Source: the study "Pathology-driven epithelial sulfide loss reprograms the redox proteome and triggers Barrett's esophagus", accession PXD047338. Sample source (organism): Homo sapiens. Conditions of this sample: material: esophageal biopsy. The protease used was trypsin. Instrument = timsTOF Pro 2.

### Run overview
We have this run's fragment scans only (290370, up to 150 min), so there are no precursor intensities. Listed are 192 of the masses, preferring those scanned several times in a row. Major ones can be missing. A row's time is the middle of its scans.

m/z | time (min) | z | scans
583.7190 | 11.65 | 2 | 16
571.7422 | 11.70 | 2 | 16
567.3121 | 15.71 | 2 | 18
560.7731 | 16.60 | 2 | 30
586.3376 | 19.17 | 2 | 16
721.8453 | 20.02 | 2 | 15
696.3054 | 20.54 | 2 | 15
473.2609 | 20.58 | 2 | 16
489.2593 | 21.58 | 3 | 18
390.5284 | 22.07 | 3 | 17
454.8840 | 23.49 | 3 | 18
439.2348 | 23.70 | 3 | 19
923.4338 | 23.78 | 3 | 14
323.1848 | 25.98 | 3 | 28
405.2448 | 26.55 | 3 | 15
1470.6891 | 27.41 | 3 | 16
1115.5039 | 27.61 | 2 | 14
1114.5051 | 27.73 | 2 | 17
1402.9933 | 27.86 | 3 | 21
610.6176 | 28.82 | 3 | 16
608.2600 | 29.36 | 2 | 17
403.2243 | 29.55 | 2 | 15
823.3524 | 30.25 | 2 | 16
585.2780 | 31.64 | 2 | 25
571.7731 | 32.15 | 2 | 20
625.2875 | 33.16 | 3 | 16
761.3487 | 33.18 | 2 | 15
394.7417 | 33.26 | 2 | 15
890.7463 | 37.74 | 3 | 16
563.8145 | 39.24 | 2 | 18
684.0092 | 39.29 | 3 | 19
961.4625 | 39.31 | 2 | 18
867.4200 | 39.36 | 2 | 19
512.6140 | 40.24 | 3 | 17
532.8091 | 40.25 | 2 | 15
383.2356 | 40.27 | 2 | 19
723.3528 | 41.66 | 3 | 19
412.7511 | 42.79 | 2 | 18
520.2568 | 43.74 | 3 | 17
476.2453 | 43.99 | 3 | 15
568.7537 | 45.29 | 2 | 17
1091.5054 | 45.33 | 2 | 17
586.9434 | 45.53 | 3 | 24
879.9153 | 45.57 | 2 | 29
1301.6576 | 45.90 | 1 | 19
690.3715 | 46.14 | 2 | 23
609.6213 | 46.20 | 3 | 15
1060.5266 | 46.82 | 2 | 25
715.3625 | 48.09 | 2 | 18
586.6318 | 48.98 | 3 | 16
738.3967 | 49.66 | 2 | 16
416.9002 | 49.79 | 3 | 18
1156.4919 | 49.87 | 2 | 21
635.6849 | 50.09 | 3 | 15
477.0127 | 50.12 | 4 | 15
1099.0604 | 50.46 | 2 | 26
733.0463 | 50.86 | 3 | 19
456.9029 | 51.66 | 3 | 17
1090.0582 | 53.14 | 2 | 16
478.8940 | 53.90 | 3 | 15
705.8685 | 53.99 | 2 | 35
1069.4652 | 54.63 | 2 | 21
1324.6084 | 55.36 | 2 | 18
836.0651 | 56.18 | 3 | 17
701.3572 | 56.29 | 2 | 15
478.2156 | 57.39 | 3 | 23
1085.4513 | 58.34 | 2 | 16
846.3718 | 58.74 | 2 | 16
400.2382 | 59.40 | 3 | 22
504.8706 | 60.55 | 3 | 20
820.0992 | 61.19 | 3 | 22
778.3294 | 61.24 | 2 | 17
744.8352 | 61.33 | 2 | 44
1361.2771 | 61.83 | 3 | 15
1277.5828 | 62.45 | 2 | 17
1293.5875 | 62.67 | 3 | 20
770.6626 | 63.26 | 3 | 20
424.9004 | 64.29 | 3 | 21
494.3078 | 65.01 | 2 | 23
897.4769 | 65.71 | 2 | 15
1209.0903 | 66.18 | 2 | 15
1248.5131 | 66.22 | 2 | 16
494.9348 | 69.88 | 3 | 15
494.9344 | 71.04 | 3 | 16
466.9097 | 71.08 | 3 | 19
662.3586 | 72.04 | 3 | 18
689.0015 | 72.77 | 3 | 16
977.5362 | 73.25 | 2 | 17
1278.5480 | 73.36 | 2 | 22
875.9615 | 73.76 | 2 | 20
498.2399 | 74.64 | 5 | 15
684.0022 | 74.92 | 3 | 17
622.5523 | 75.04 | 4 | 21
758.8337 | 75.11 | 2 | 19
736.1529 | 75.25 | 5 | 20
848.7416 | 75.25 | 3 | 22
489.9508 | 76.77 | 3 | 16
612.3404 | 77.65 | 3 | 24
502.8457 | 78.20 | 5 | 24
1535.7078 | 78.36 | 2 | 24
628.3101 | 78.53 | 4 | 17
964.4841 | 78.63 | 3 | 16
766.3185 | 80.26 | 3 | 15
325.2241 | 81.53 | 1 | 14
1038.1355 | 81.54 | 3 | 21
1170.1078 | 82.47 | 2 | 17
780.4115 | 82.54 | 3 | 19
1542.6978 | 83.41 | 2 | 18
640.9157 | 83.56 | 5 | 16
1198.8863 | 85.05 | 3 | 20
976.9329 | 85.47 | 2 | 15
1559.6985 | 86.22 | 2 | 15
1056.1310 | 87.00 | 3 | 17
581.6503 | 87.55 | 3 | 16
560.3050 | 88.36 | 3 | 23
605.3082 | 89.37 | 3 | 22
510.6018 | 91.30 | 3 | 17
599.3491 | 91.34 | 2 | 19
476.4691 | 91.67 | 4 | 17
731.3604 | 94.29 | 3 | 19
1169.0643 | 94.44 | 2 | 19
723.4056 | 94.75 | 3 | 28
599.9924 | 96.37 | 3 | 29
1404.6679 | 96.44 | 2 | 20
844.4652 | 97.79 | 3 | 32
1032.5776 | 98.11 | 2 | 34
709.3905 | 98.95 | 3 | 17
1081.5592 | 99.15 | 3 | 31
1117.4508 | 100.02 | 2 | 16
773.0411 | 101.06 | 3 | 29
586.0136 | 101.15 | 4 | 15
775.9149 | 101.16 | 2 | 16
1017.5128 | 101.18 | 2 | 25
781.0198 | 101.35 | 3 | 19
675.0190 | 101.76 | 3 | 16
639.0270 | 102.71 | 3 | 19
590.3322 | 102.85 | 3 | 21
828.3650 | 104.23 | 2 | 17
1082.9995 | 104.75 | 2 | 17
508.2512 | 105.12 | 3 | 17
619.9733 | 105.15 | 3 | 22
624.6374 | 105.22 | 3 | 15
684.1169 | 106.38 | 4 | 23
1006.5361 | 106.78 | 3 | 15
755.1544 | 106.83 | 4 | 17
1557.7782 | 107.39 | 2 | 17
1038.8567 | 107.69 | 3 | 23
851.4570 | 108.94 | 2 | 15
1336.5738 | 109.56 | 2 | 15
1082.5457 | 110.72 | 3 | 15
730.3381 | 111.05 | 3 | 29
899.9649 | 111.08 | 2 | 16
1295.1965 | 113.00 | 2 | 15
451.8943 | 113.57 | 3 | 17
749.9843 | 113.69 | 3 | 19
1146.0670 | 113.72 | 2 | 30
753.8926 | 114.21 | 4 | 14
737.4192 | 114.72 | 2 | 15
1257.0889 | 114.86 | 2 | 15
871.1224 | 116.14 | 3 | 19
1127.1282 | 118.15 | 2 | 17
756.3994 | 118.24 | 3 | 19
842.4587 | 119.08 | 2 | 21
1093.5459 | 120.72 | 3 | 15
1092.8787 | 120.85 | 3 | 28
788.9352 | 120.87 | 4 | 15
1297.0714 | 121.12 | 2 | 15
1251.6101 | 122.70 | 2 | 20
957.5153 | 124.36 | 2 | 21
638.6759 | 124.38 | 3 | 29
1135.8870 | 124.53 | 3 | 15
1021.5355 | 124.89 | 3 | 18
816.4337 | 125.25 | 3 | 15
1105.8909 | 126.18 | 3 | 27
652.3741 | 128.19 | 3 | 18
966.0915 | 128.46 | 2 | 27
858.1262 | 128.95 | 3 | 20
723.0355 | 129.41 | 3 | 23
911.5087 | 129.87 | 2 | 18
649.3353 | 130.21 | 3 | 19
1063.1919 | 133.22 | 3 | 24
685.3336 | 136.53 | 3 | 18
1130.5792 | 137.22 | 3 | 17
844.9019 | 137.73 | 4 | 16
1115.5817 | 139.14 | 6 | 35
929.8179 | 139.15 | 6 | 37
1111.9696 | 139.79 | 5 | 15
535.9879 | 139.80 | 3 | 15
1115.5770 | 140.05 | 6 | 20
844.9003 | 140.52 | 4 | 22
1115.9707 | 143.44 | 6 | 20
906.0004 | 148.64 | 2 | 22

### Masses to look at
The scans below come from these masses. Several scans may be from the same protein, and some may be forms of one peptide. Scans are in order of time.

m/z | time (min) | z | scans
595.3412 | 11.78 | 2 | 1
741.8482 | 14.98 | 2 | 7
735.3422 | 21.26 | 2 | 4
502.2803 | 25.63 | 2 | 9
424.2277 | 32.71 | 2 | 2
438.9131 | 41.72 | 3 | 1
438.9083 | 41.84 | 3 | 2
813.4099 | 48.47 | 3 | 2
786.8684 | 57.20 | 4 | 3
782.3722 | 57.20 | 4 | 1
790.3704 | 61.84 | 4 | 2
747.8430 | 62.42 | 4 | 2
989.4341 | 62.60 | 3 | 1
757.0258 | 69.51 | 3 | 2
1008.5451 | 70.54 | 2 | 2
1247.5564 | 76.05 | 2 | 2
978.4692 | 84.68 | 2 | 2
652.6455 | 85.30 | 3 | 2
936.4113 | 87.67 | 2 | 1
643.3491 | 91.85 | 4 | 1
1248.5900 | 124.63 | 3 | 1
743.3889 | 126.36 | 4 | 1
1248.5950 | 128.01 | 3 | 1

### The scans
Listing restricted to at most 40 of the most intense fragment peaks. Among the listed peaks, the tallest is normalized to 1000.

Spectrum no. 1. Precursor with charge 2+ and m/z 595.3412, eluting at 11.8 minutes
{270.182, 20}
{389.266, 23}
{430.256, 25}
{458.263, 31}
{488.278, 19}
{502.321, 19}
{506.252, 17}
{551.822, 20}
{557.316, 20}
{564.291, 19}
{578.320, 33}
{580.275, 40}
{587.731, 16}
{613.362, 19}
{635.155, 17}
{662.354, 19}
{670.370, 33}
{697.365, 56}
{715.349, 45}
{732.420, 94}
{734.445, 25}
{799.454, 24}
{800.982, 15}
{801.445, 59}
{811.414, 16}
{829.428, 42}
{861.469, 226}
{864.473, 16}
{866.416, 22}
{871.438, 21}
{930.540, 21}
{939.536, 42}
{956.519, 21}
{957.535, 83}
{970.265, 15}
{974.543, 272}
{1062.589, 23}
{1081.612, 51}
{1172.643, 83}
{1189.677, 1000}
Ranked matches:
#1 SKIETEIKNK (0.99)
Source protein: Calcyclin-binding protein (CACYBP, Q9HB71)
Ions assigned: 458.263 (b4); 551.822 (y9(2+)); 613.362 (y5-H2O); 732.420 (y6); 801.445 (b7); 861.469 (y7); 957.535 (y8-NH3); 974.543 (y8); 1189.677 (parent)

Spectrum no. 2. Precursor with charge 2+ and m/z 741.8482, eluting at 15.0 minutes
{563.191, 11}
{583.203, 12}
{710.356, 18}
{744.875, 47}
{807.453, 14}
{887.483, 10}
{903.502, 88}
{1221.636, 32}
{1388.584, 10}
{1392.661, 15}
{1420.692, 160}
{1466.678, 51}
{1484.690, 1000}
Ranked matches:
#1 M[+15.9949]DSTEPPYSQK[+28.0313]R (0.30)
Source protein: Elongation factor 1-alpha 1 (EEF1A1, P68104) (or a close relative), if the peptide is right
Ions assigned: 903.502 (y7)

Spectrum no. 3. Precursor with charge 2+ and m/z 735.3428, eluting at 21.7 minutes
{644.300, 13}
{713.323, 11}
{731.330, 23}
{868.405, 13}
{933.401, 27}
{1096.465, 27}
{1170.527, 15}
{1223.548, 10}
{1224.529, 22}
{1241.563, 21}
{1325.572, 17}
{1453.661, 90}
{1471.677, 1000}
Ranked matches:
#1 EVASNTEM[+31.9898]IQTSK (0.35)
Source protein: Keratin, type I cytoskeletal 15 (KRT15, P19012) (or a close relative), a common contaminant, if the peptide is right
Ions assigned: 713.323 (b7-H2O); 731.330 (b7); 868.405 (y7); 1170.527 (y10); 1223.548 (y11-H2O); 1224.529 (y11-NH3); 1241.563 (y11)

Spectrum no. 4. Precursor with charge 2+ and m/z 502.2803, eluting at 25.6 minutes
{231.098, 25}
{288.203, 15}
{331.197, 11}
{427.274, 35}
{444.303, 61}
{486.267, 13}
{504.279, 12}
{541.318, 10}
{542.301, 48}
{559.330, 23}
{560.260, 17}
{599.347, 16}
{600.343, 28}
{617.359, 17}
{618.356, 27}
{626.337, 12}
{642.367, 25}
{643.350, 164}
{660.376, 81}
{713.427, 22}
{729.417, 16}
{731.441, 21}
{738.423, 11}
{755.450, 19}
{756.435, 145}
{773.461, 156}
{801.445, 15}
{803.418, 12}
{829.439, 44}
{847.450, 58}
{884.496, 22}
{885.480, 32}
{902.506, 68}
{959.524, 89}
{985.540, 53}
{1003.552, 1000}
Ranked matches:
#1 TEITDLRR (0.99)
Source protein: Keratin, type I cytoskeletal 15 (KRT15, P19012) (or a close relative), a common contaminant
Ions assigned: 231.098 (b2); 427.274 (y3-NH3); 444.303 (y3); 486.267 (int TDLR); 541.318 (y4-H2O); 542.301 (y4-NH3); 559.330 (y4); 560.260 (b5); 642.367 (y5-H2O); 643.350 (y5-NH3); 660.376 (y5); 755.450 (y6-H2O); 756.435 (y6-NH3); 773.461 (y6); 801.445 (a7); 829.439 (b7); 884.496 (y7-H2O); 885.480 (y7-NH3); 902.506 (y7); 1003.552 (parent)

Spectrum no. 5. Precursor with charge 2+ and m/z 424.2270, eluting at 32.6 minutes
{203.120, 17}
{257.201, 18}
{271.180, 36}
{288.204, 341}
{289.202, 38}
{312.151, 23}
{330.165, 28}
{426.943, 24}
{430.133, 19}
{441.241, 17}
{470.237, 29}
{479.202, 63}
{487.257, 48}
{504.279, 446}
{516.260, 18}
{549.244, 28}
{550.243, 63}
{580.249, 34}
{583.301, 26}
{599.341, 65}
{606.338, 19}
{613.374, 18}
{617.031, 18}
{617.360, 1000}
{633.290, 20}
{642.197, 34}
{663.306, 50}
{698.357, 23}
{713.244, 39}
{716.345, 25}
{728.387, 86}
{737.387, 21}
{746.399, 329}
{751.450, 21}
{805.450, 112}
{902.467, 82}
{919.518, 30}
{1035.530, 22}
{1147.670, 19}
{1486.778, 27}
Against scan 4, the neutral mass is about 156.11 Da lighter. Moved by the same mass: that scan's y3 to 288.204 (y2 here), y5 to 504.279 (y4 here), y6 to 617.360 (y5 here), y7 to 746.399 (y6 here).
Ranked matches:
#1 TEITDLR (0.98)
Source protein: Keratin, type I cytoskeletal 15 (KRT15, P19012) (or a close relative), a common contaminant
Ions assigned: 271.180 (y2-NH3); 288.204 (y2); 330.165 (int ITD); 487.257 (y4-NH3); 504.279 (y4); 599.341 (y5-H2O); 617.360 (y5); 728.387 (y6-H2O); 746.399 (y6)

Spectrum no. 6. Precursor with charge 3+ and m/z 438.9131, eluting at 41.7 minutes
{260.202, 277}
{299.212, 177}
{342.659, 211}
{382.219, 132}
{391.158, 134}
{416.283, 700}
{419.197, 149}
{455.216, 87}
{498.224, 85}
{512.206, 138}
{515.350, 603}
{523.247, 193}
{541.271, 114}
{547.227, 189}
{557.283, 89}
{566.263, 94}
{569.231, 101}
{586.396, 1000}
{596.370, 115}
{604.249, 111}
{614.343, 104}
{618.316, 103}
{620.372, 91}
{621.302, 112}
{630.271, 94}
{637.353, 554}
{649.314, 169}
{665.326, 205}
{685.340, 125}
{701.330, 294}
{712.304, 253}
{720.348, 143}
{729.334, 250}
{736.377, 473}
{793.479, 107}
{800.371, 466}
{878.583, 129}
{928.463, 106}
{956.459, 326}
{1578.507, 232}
Ranked matches:
#1 DM[+15.9949]RQT[-18.0106]VAVGVIK (0.85)
Source protein: Elongation factor 1-alpha 1 (EEF1A1, P68104) (or a close relative)
Ions assigned: 260.202 (y2); 416.283 (y4); 515.350 (y5); 547.227 (b4); 586.396 (y6); 630.271 (b5); 712.304 (b6-NH3); 729.334 (b6); 736.377 (b7-CH4SO); 800.371 (b7); 928.463 (a9); 956.459 (b9)

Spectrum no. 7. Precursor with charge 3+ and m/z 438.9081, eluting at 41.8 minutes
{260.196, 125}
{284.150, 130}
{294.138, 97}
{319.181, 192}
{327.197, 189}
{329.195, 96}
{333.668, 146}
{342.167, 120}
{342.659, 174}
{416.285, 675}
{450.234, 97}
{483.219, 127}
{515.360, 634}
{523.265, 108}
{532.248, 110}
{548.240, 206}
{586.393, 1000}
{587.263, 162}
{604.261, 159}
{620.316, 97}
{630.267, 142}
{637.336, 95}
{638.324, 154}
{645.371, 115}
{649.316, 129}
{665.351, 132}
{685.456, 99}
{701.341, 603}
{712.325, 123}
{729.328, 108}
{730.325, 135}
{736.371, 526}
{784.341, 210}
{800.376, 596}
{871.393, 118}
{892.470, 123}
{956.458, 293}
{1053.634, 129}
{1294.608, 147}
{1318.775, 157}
Ranked matches:
#1 DM[+15.9949]RQT[-18.0106]VAVGVIK (0.50)
#2 D[-18.0106]M[+15.9949]RQTVAVGVIK (0.40)
Too few site-determining ions to place the modification firmly.
Source protein: Elongation factor 1-alpha 1 (EEF1A1, P68104) (or a close relative)
Ions assigned, taking the likeliest candidate: 260.196 (y2); 416.285 (y4); 515.360 (y5); 586.393 (y6); 630.267 (b5); 685.456 (y7); 701.341 (a6); 729.328 (b6); 736.371 (b7-CH4SO); 800.376 (b7); 956.458 (b9)

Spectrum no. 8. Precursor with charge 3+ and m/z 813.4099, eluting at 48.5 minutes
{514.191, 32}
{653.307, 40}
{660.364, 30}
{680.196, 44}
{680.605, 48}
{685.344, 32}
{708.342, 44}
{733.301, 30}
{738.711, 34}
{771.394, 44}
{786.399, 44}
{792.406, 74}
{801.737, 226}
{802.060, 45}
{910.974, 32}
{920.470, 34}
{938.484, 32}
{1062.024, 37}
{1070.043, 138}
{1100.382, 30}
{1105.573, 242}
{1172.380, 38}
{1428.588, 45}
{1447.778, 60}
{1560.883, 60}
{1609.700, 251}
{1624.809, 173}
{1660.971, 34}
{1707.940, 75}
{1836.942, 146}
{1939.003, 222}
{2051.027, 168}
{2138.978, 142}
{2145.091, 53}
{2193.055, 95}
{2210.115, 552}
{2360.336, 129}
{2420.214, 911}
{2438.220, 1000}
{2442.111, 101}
Ranked matches:
#1 EVASNTEM[+15.9949]IQTSKTEITDLRR (0.90)
Source protein: Keratin, type I cytoskeletal 15 (KRT15, P19012) (or a close relative), a common contaminant
Ions assigned: 660.364 (y11(2+)); 1070.043 (y18(2+)); 1105.573 (y19(2+)); 1447.778 (y12); 1560.883 (y13); 1707.940 (y14); 1836.942 (y15); 2193.055 (y19-NH3); 2210.115 (y19); 2438.220 (parent)

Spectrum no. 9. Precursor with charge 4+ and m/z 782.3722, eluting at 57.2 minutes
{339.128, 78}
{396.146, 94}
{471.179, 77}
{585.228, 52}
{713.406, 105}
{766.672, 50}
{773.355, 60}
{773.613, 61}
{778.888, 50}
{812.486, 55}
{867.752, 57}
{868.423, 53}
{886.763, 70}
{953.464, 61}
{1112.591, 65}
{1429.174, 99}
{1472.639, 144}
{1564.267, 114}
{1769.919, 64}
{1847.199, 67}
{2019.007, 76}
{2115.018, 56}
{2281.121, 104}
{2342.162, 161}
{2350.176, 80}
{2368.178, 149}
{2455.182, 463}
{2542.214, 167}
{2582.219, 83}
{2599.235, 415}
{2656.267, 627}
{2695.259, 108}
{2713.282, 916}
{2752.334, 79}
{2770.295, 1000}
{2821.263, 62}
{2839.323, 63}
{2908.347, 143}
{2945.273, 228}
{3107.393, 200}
Ranked matches:
#1 [-18.0106]-EASSGGGGSSSNFHINVEESVDGQVVSSHKR (0.35)
Source protein: Keratin, type I cytoskeletal 15 (KRT15, P19012) (or a close relative), a common contaminant, if the peptide is right
Ions assigned: 339.128 (b4-H2O); 396.146 (b5-H2O); 471.179 (b6); 585.228 (b8); 713.406 (y6); 778.888 (y14(2+)); 812.486 (y7); 1112.591 (y10); 1429.174 (y28(2+)); 2281.121 (y20); 2350.176 (y21-H2O); 2368.178 (y21); 2455.182 (y22); 2542.214 (y23); 2582.219 (y24-NH3); 2599.235 (y24); 2656.267 (y25); 2695.259 (y26-H2O); 2713.282 (y26); 2752.334 (y27-H2O); 2770.295 (y27); 2839.323 (y28-H2O)

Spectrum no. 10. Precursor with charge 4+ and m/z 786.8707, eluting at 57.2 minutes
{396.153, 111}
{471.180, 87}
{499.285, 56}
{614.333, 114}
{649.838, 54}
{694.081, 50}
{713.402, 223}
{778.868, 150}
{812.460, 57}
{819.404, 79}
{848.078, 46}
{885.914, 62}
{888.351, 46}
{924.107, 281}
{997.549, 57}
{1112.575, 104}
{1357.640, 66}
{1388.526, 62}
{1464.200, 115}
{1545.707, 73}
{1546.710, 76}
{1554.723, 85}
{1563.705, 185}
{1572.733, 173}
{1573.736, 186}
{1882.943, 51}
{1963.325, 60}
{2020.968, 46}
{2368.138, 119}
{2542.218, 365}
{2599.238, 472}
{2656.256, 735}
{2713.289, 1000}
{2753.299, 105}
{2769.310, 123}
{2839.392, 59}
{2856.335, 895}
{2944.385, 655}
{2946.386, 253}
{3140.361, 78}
Ranked matches:
#1 EASSGGGGSSSNFHINVEESVDGQVVSSHKR (0.90)
Source protein: Keratin, type I cytoskeletal 15 (KRT15, P19012) (or a close relative), a common contaminant
Ions assigned: 471.180 (b6-H2O); 499.285 (y9(2+)); 614.333 (y5); 649.838 (y12(2+)); 713.402 (y6); 812.460 (y7); 819.404 (y15-H2O(2+)); 848.078 (y23(3+)); 924.107 (y27(3+)); 997.549 (y9); 1112.575 (y10); 1572.733 (parent(2+)); 1882.943 (y17); 2368.138 (y21); 2542.218 (y23); 2599.238 (y24); 2656.256 (y25); 2713.289 (y26); 2753.299 (y27-NH3); 2944.385 (y29)

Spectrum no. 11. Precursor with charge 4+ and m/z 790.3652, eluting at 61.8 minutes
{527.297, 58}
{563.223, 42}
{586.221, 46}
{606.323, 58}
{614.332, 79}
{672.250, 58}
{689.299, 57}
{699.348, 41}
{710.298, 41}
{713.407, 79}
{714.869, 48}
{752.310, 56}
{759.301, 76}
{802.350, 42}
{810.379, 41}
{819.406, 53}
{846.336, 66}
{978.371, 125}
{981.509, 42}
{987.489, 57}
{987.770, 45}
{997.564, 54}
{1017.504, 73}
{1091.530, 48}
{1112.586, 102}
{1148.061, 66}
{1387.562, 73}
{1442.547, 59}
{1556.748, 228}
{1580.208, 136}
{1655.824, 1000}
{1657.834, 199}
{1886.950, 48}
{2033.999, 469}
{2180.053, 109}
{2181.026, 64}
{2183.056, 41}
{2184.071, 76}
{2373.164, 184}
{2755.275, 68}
Ranked matches: unidentified

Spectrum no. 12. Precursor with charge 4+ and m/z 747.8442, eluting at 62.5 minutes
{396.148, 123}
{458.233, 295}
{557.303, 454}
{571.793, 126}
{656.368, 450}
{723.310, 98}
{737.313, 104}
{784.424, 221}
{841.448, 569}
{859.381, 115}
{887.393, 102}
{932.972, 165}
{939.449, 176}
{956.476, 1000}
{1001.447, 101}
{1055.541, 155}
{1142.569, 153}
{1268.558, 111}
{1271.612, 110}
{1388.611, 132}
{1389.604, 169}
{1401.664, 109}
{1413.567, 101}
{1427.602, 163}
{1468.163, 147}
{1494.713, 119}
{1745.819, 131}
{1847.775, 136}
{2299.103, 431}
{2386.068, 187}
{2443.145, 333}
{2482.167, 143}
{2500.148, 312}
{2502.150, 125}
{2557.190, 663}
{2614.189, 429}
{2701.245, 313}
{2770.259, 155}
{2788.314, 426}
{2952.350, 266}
Compared with scan 10, the neutral mass is about 156.11 Da lighter. Moved by the same mass: that scan's y5 to 458.233 (y4 here), y6 to 557.303 (y5 here), y7 to 656.368 (y6 here), y9 to 841.448 (y8 here), y10 to 956.476 (y9 here).
Ranked matches:
#1 EASSGGGGSSSNFHINVEESVDGQVVSSHK (0.99)
Source protein: Keratin, type I cytoskeletal 15 (KRT15, P19012) (or a close relative), a common contaminant
Ions assigned: 458.233 (y4); 557.303 (y5); 571.793 (y11(2+)); 656.368 (y6); 784.424 (y7); 841.448 (y8); 859.381 (b18(2+)); 939.449 (y9-NH3); 956.476 (y9); 1055.541 (y10); 1142.569 (y11); 1271.612 (y12); 2299.103 (y21); 2443.145 (y23); 2482.167 (y24-H2O); 2500.148 (y24); 2557.190 (y25); 2614.189 (y26); 2701.245 (y27); 2770.259 (y28-H2O); 2788.314 (y28)

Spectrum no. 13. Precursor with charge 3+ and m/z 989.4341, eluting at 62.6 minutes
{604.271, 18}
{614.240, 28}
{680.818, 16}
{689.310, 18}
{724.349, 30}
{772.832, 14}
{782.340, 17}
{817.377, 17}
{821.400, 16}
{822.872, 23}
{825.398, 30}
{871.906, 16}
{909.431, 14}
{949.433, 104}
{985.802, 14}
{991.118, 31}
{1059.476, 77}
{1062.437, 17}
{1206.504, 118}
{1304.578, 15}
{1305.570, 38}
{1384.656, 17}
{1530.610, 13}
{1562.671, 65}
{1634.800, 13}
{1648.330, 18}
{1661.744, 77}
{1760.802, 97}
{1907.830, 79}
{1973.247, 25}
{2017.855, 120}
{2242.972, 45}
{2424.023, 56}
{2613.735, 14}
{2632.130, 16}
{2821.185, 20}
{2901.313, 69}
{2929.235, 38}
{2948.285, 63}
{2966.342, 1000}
Ranked matches:
#1 SKGGNVGYGEPSDQADVVM[+15.9949]SM[+15.9949]TTDDFVK (0.90)
Source protein: Hydroxysteroid dehydrogenase-like protein 2 (HSDL2, Q6YN16)
Ions assigned: 614.240 (int PSDQAD); 724.349 (y6); 772.832 (b16-H2O(2+)); 822.872 (b17-NH3(2+)); 825.398 (y7); 871.906 (b18-H2O(2+)); 949.433 (b10); 1059.476 (y9); 1062.437 (b21-H2O(2+)); 1206.504 (y10); 1305.570 (y11); 1562.671 (b16); 1661.744 (b17); 1760.802 (b18); 1907.830 (b19); 2017.855 (y18); 2242.972 (b22); 2424.023 (y22)

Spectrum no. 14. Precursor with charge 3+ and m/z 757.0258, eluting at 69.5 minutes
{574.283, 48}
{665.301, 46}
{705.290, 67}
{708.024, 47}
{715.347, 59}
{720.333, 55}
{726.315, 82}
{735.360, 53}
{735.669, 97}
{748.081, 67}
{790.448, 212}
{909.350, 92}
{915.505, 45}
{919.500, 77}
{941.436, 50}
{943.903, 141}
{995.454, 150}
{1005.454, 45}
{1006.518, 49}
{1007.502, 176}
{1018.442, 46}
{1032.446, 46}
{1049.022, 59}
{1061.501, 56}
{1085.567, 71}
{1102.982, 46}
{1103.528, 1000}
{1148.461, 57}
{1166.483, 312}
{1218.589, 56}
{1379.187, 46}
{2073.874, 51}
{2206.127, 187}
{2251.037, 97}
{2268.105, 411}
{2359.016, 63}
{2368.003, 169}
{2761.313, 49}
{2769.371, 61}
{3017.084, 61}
Ranked matches:
#1 EKPSYDTETDPSEGLM[+15.9949]NVLK (0.90)
Source protein: Calcyclin-binding protein (CACYBP, Q9HB71)
Ions assigned: 720.333 (b6); 790.448 (y7); 919.500 (y8); 1005.454 (b18(2+)); 1006.518 (y9); 1061.501 (y19-H2O(2+)); 1085.567 (y10-H2O); 1148.461 (b10-H2O); 1166.483 (b10); 1218.589 (y11)

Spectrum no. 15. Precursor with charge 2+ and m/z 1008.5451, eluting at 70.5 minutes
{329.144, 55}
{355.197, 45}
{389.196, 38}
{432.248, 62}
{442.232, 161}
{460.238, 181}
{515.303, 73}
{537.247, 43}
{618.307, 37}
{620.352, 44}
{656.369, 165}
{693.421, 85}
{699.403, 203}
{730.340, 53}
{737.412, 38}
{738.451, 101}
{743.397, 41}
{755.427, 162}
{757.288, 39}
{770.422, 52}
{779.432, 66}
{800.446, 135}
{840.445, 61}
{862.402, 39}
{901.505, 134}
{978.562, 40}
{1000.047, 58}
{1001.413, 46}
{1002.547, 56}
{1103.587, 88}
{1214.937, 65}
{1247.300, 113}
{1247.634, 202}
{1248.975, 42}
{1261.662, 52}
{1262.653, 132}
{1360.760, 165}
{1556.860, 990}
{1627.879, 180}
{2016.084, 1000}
Ranked matches:
#1 TSSLAPVVGTTTTTPSPSAIK (0.90)
Source protein: Proline-rich protein PRCC (PRCC, Q92733)
Ions assigned: 389.196 (b4); 442.232 (b5-H2O); 460.238 (b5); 656.369 (b7); 699.403 (y7); 737.412 (b8-H2O); 755.427 (b8); 770.422 (y16-NH3(2+)); 800.446 (y8); 901.505 (y9); 1000.047 (parent-NH3(2+)); 1002.547 (y10); 1103.587 (y11); 1261.662 (y13); 1556.860 (y16); 1627.879 (y17); 2016.084 (parent)

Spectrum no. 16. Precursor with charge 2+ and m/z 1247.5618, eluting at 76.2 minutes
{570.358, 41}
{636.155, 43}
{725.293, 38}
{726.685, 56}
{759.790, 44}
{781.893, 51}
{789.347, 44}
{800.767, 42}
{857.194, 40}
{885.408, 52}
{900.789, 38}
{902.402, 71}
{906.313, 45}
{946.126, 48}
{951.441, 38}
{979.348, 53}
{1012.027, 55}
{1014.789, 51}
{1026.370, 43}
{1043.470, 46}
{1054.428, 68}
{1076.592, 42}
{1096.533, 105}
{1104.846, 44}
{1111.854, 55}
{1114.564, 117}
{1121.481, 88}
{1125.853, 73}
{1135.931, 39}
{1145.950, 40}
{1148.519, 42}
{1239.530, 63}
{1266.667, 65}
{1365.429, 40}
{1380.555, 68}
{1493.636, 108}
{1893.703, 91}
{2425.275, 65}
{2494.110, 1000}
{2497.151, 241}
Ranked matches:
#1 SEEVNETLVIPTEEAEM[+15.9949]EESGR (0.60)
Source protein: TATA element modulatory factor (TMF1, P82094), if the peptide is right
Ions assigned: 902.402 (b8); 1096.533 (b10-H2O); 1114.564 (b10); 1380.555 (y12); 1493.636 (y13); 2494.110 (parent)

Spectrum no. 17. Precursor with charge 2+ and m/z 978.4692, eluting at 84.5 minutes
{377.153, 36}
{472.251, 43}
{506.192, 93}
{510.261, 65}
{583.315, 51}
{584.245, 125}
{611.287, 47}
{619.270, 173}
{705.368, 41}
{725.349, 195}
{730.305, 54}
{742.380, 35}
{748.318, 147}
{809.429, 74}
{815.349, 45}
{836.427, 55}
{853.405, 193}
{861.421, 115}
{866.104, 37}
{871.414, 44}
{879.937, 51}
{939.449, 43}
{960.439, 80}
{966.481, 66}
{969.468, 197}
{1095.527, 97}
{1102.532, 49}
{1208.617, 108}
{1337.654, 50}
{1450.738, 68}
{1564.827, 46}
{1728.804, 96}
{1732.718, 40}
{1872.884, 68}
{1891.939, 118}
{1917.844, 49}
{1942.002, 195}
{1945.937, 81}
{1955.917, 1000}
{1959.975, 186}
Ranked matches:
#1 TM[+15.9949]QELEIELQSQLSM[+31.9898]K (0.85)
Source protein: Keratin, type I cytoskeletal 15 (KRT15, P19012) (or a close relative), a common contaminant
Ions assigned: 377.153 (b3); 506.192 (b4); 510.261 (y4); 619.270 (b5); 725.349 (y6); 730.305 (b6-H2O); 748.318 (b6); 853.405 (y7); 966.481 (y8); 969.468 (parent-H2O(2+)); 1095.527 (y9); 1208.617 (y10); 1337.654 (y11); 1450.738 (y12); 1955.917 (parent)

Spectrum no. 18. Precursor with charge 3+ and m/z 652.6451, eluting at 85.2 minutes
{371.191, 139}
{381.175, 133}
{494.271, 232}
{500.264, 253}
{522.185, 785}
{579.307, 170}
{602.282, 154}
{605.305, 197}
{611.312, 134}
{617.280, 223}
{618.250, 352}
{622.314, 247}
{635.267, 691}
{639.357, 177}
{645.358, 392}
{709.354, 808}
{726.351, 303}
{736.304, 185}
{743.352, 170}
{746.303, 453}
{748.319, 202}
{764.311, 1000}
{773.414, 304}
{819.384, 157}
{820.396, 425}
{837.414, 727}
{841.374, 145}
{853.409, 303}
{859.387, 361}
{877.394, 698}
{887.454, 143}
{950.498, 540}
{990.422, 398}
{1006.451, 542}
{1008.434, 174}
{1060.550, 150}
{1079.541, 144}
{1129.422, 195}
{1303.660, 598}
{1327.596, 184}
Ranked matches:
#1 TM[+31.9898]QELEIELQSQLSM[+15.9949]K (0.85)
Source protein: Keratin, type I cytoskeletal 15 (KRT15, P19012) (or a close relative), a common contaminant
Ions assigned: 371.191 (int QEL); 381.175 (y3); 494.271 (y4); 522.185 (b4); 605.305 (y5-NH3); 618.250 (b5-NH3); 622.314 (y5); 635.267 (b5); 645.358 (y6-CH4SO); 709.354 (y6); 746.303 (b6-H2O); 764.311 (b6); 773.414 (y7-CH4SO); 820.396 (y7-NH3); 837.414 (y7); 859.387 (b7-H2O); 877.394 (b7); 950.498 (y8); 1006.451 (b8); 1079.541 (y9); 1303.660 (y11-H2O)

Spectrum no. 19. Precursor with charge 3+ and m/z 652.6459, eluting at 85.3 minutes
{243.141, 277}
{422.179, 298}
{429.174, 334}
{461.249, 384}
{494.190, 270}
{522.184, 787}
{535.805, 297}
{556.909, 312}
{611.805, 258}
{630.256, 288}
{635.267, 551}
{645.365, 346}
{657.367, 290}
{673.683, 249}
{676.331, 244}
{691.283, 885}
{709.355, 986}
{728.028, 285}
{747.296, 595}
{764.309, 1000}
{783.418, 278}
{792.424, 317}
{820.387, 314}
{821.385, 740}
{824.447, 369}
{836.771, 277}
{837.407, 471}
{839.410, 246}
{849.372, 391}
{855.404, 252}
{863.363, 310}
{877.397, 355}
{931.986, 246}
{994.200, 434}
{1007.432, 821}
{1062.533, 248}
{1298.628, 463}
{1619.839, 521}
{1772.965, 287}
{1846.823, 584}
Ranked matches:
#1 TM[+31.9898]QELEIELQSQLSM[+15.9949]K (0.35)
Source protein: Keratin, type I cytoskeletal 15 (KRT15, P19012) (or a close relative), a common contaminant, if the peptide is right
Ions assigned: 494.190 (a4); 522.184 (b4); 635.267 (b5); 709.355 (y6); 764.309 (b6); 820.387 (y7-NH3); 837.407 (y7); 877.397 (b7)

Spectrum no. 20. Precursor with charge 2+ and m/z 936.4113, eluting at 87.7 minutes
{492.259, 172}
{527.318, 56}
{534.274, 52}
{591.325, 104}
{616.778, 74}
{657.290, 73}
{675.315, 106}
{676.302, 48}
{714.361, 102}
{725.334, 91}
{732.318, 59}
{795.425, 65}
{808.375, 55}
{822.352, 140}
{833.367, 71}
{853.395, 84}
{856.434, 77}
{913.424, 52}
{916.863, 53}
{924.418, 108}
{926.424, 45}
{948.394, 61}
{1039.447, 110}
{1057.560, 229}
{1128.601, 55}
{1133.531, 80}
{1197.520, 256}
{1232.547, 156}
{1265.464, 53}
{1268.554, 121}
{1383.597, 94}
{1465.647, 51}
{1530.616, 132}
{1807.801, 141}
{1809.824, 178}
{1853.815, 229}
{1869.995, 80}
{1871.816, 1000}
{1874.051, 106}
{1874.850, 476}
Ranked matches:
#1 LDLM[+15.9949]DAGTDAM[+31.9898]DVLMGR (0.50)
#2 LDLM[+15.9949]DAGTDAMDVLM[+31.9898]GR (0.35)
Too few site-determining ions to place the modification firmly.
Source protein: Dynamin-1-like protein (DNM1L, O00429)
Ions assigned, taking the likeliest candidate: 657.290 (b6-H2O); 732.318 (b7); 822.352 (y15(2+)); 833.367 (b8); 853.395 (y7); 924.418 (y8); 948.394 (b9); 1039.447 (y9); 1197.520 (y11); 1268.554 (y12); 1383.597 (y13); 1530.616 (y14); 1871.816 (parent)

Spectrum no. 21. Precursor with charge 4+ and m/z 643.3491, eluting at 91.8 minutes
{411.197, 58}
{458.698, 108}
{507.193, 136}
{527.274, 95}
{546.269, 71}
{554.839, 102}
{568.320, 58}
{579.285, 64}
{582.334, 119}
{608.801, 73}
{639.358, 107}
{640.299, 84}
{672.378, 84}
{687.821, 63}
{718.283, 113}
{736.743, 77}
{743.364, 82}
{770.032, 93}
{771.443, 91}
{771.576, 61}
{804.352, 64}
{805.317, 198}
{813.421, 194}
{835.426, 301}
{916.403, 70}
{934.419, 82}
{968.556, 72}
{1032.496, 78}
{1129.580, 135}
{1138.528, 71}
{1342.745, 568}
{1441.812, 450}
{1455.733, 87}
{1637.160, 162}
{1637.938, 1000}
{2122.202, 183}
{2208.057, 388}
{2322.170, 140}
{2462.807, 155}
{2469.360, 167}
Ranked matches:
#1 [-17.0265]-QHNSGPNSKPVVSFIAGLTAPPGRR (0.90)
Source protein: Succinate--CoA ligase [ADP/GDP-forming] subunit alpha, mitochondrial (SUCLG1, P53597)
Ions assigned: 458.698 (b9-NH3(2+)); 507.193 (b5); 554.839 (y11(2+)); 582.334 (y5); 718.283 (b7); 736.743 (y22(3+)); 805.317 (b8); 916.403 (b9-NH3); 1342.745 (y13); 1441.812 (y14); 1637.938 (y16)

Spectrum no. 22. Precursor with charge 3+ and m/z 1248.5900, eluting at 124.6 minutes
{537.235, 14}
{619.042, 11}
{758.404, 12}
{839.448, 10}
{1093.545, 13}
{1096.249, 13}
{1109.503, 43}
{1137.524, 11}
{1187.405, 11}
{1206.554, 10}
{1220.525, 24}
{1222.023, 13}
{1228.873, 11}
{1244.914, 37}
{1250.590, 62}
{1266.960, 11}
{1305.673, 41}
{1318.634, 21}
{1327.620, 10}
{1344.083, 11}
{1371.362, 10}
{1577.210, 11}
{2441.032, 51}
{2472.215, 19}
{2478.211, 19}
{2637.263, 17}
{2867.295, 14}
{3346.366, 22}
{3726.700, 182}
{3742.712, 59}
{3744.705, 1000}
Ranked matches:
#1 KIGYNPDTVAFVPISGWNGDNM[+15.9949]LEPSANMPW[+31.9898]FK (0.10)
#2 KIGYNPDTVAFVPISGWNGDNM[+15.9949]LEPSANM[+31.9898]PWFK (0.10)
#3 KIGYNPDTVAFVPISGW[+15.9949]NGDNMLEPSANM[+31.9898]PWFK (0.05)
Too few site-determining ions to place the modification firmly.
Source protein: Elongation factor 1-alpha 1 (EEF1A1, P68104) (or a close relative), if the peptide is right
Ions assigned, taking the likeliest candidate: 758.404 (b14(2+)); 1109.503 (y9); 1220.525 (y10-H2O); 1305.673 (b12)

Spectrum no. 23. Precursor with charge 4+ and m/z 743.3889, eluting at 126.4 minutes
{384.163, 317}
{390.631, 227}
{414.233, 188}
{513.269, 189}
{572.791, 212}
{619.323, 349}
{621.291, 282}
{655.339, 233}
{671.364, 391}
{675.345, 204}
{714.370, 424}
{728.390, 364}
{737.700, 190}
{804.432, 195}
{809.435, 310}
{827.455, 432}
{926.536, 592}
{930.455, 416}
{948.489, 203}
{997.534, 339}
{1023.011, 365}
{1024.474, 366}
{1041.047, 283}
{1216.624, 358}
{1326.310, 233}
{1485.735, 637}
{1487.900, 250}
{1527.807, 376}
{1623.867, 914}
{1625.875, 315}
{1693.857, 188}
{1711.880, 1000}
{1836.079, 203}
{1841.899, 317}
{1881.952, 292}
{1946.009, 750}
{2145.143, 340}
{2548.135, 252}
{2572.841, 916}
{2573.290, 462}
Ranked matches:
#1 ISALQSAGVVVSM[+15.9949]SPAQLGTTIYKEFEK (0.60)
Source protein: Succinate--CoA ligase [ADP/GDP-forming] subunit alpha, mitochondrial (SUCLG1, P53597), if the peptide is right
Ions assigned: 671.364 (b7); 728.390 (b8); 809.435 (b9-H2O); 827.455 (b9); 926.536 (b10); 1023.011 (y18(2+)); 1527.807 (y13); 1693.857 (y15-H2O); 1711.880 (y15); 1841.899 (y16-NH3); 1881.952 (y17-CH4SO)

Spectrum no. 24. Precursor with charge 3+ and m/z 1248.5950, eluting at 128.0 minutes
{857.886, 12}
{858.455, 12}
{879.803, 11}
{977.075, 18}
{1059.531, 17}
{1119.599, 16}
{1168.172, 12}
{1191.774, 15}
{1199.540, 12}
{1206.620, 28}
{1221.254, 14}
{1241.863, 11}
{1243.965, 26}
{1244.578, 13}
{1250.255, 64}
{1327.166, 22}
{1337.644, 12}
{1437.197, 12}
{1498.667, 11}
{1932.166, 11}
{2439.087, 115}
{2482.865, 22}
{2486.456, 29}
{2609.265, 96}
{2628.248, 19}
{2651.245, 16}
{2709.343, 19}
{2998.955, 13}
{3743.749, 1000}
Ranked matches:
#1 KIGYNPDTVAFVPISGWNGDNM[+31.9898]LEPSANM[+15.9949]PWFK (0.20)
#2 KIGYNPDTVAFVPISGWNGDNM[+31.9898]LEPSANMPW[+15.9949]FK (0.10)
Too few site-determining ions to place the modification firmly.
Source protein: Elongation factor 1-alpha 1 (EEF1A1, P68104) (or a close relative), if the peptide is right
Ions assigned, taking the likeliest candidate: 1059.531 (b10); 1206.620 (b11); 1498.667 (y12); 2439.087 (y21); 2651.245 (b24); 3743.749 (parent)

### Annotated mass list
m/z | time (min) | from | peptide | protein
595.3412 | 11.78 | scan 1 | SKIETEIKNK | CACYBP
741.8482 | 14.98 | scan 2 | M[+15.9949]DSTEPPYSQK[+28.0313]R (only a guess) | EEF1A1 (or a close relative), if the peptide is right
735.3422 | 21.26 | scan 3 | EVASNTEM[+31.9898]IQTSK (only a guess) | KRT15 (or a close relative), a contaminant, if the peptide is right
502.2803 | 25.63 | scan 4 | TEITDLRR | KRT15 (or a close relative), a contaminant
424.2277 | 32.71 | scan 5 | TEITDLR | KRT15 (or a close relative), a contaminant
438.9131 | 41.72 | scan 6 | DM[+15.9949]RQT[-18.0106]VAVGVIK | EEF1A1 (or a close relative)
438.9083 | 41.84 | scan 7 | DM[+15.9949]RQT[-18.0106]VAVGVIK (site uncertain) | EEF1A1 (or a close relative)
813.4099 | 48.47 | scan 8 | EVASNTEM[+15.9949]IQTSKTEITDLRR | KRT15 (or a close relative), a contaminant
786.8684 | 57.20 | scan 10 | EASSGGGGSSSNFHINVEESVDGQVVSSHKR | KRT15 (or a close relative), a contaminant
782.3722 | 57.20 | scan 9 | [-18.0106]-EASSGGGGSSSNFHINVEESVDGQVVSSHKR (only a guess) | KRT15 (or a close relative), a contaminant, if the peptide is right
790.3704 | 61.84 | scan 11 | no label | -
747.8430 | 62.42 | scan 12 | EASSGGGGSSSNFHINVEESVDGQVVSSHK | KRT15 (or a close relative), a contaminant
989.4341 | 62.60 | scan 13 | SKGGNVGYGEPSDQADVVM[+15.9949]SM[+15.9949]TTDDFVK | HSDL2
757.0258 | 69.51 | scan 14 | EKPSYDTETDPSEGLM[+15.9949]NVLK | CACYBP
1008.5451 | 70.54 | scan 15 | TSSLAPVVGTTTTTPSPSAIK | PRCC
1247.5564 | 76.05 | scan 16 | SEEVNETLVIPTEEAEM[+15.9949]EESGR (uncertain) | TMF1, if the peptide is right
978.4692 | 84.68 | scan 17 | TM[+15.9949]QELEIELQSQLSM[+31.9898]K | KRT15 (or a close relative), a contaminant
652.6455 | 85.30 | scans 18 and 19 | TM[+31.9898]QELEIELQSQLSM[+15.9949]K | KRT15 (or a close relative), a contaminant
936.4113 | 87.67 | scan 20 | LDLM[+15.9949]DAGTDAM[+31.9898]DVLMGR (site uncertain) | DNM1L
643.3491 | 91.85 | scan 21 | [-17.0265]-QHNSGPNSKPVVSFIAGLTAPPGRR | SUCLG1
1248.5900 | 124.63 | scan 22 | KIGYNPDTVAFVPISGWNGDNM[+15.9949]LEPSANMPW[+31.9898]FK (only a guess) | EEF1A1 (or a close relative), if the peptide is right
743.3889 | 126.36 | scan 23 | ISALQSAGVVVSM[+15.9949]SPAQLGTTIYKEFEK (uncertain) | SUCLG1, if the peptide is right
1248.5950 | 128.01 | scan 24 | KIGYNPDTVAFVPISGWNGDNM[+31.9898]LEPSANM[+15.9949]PWFK (only a guess) | EEF1A1 (or a close relative), if the peptide is right

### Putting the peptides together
- Scans 1 and 14: 2 peptides of Calcyclin-binding protein (CACYBP, Q9HB71). These scans cover residues 34-43 and 177-196 of its 228 residues.
- Scans 4, 5, 8, 10, 12, 17 and 18: 6 peptides of Keratin, type I cytoskeletal 15 (KRT15, P19012), a common contaminant. These scans cover residues 307-343 and 424-454 of its 456 residues. Scans 3, 9 and 19 may belong here too.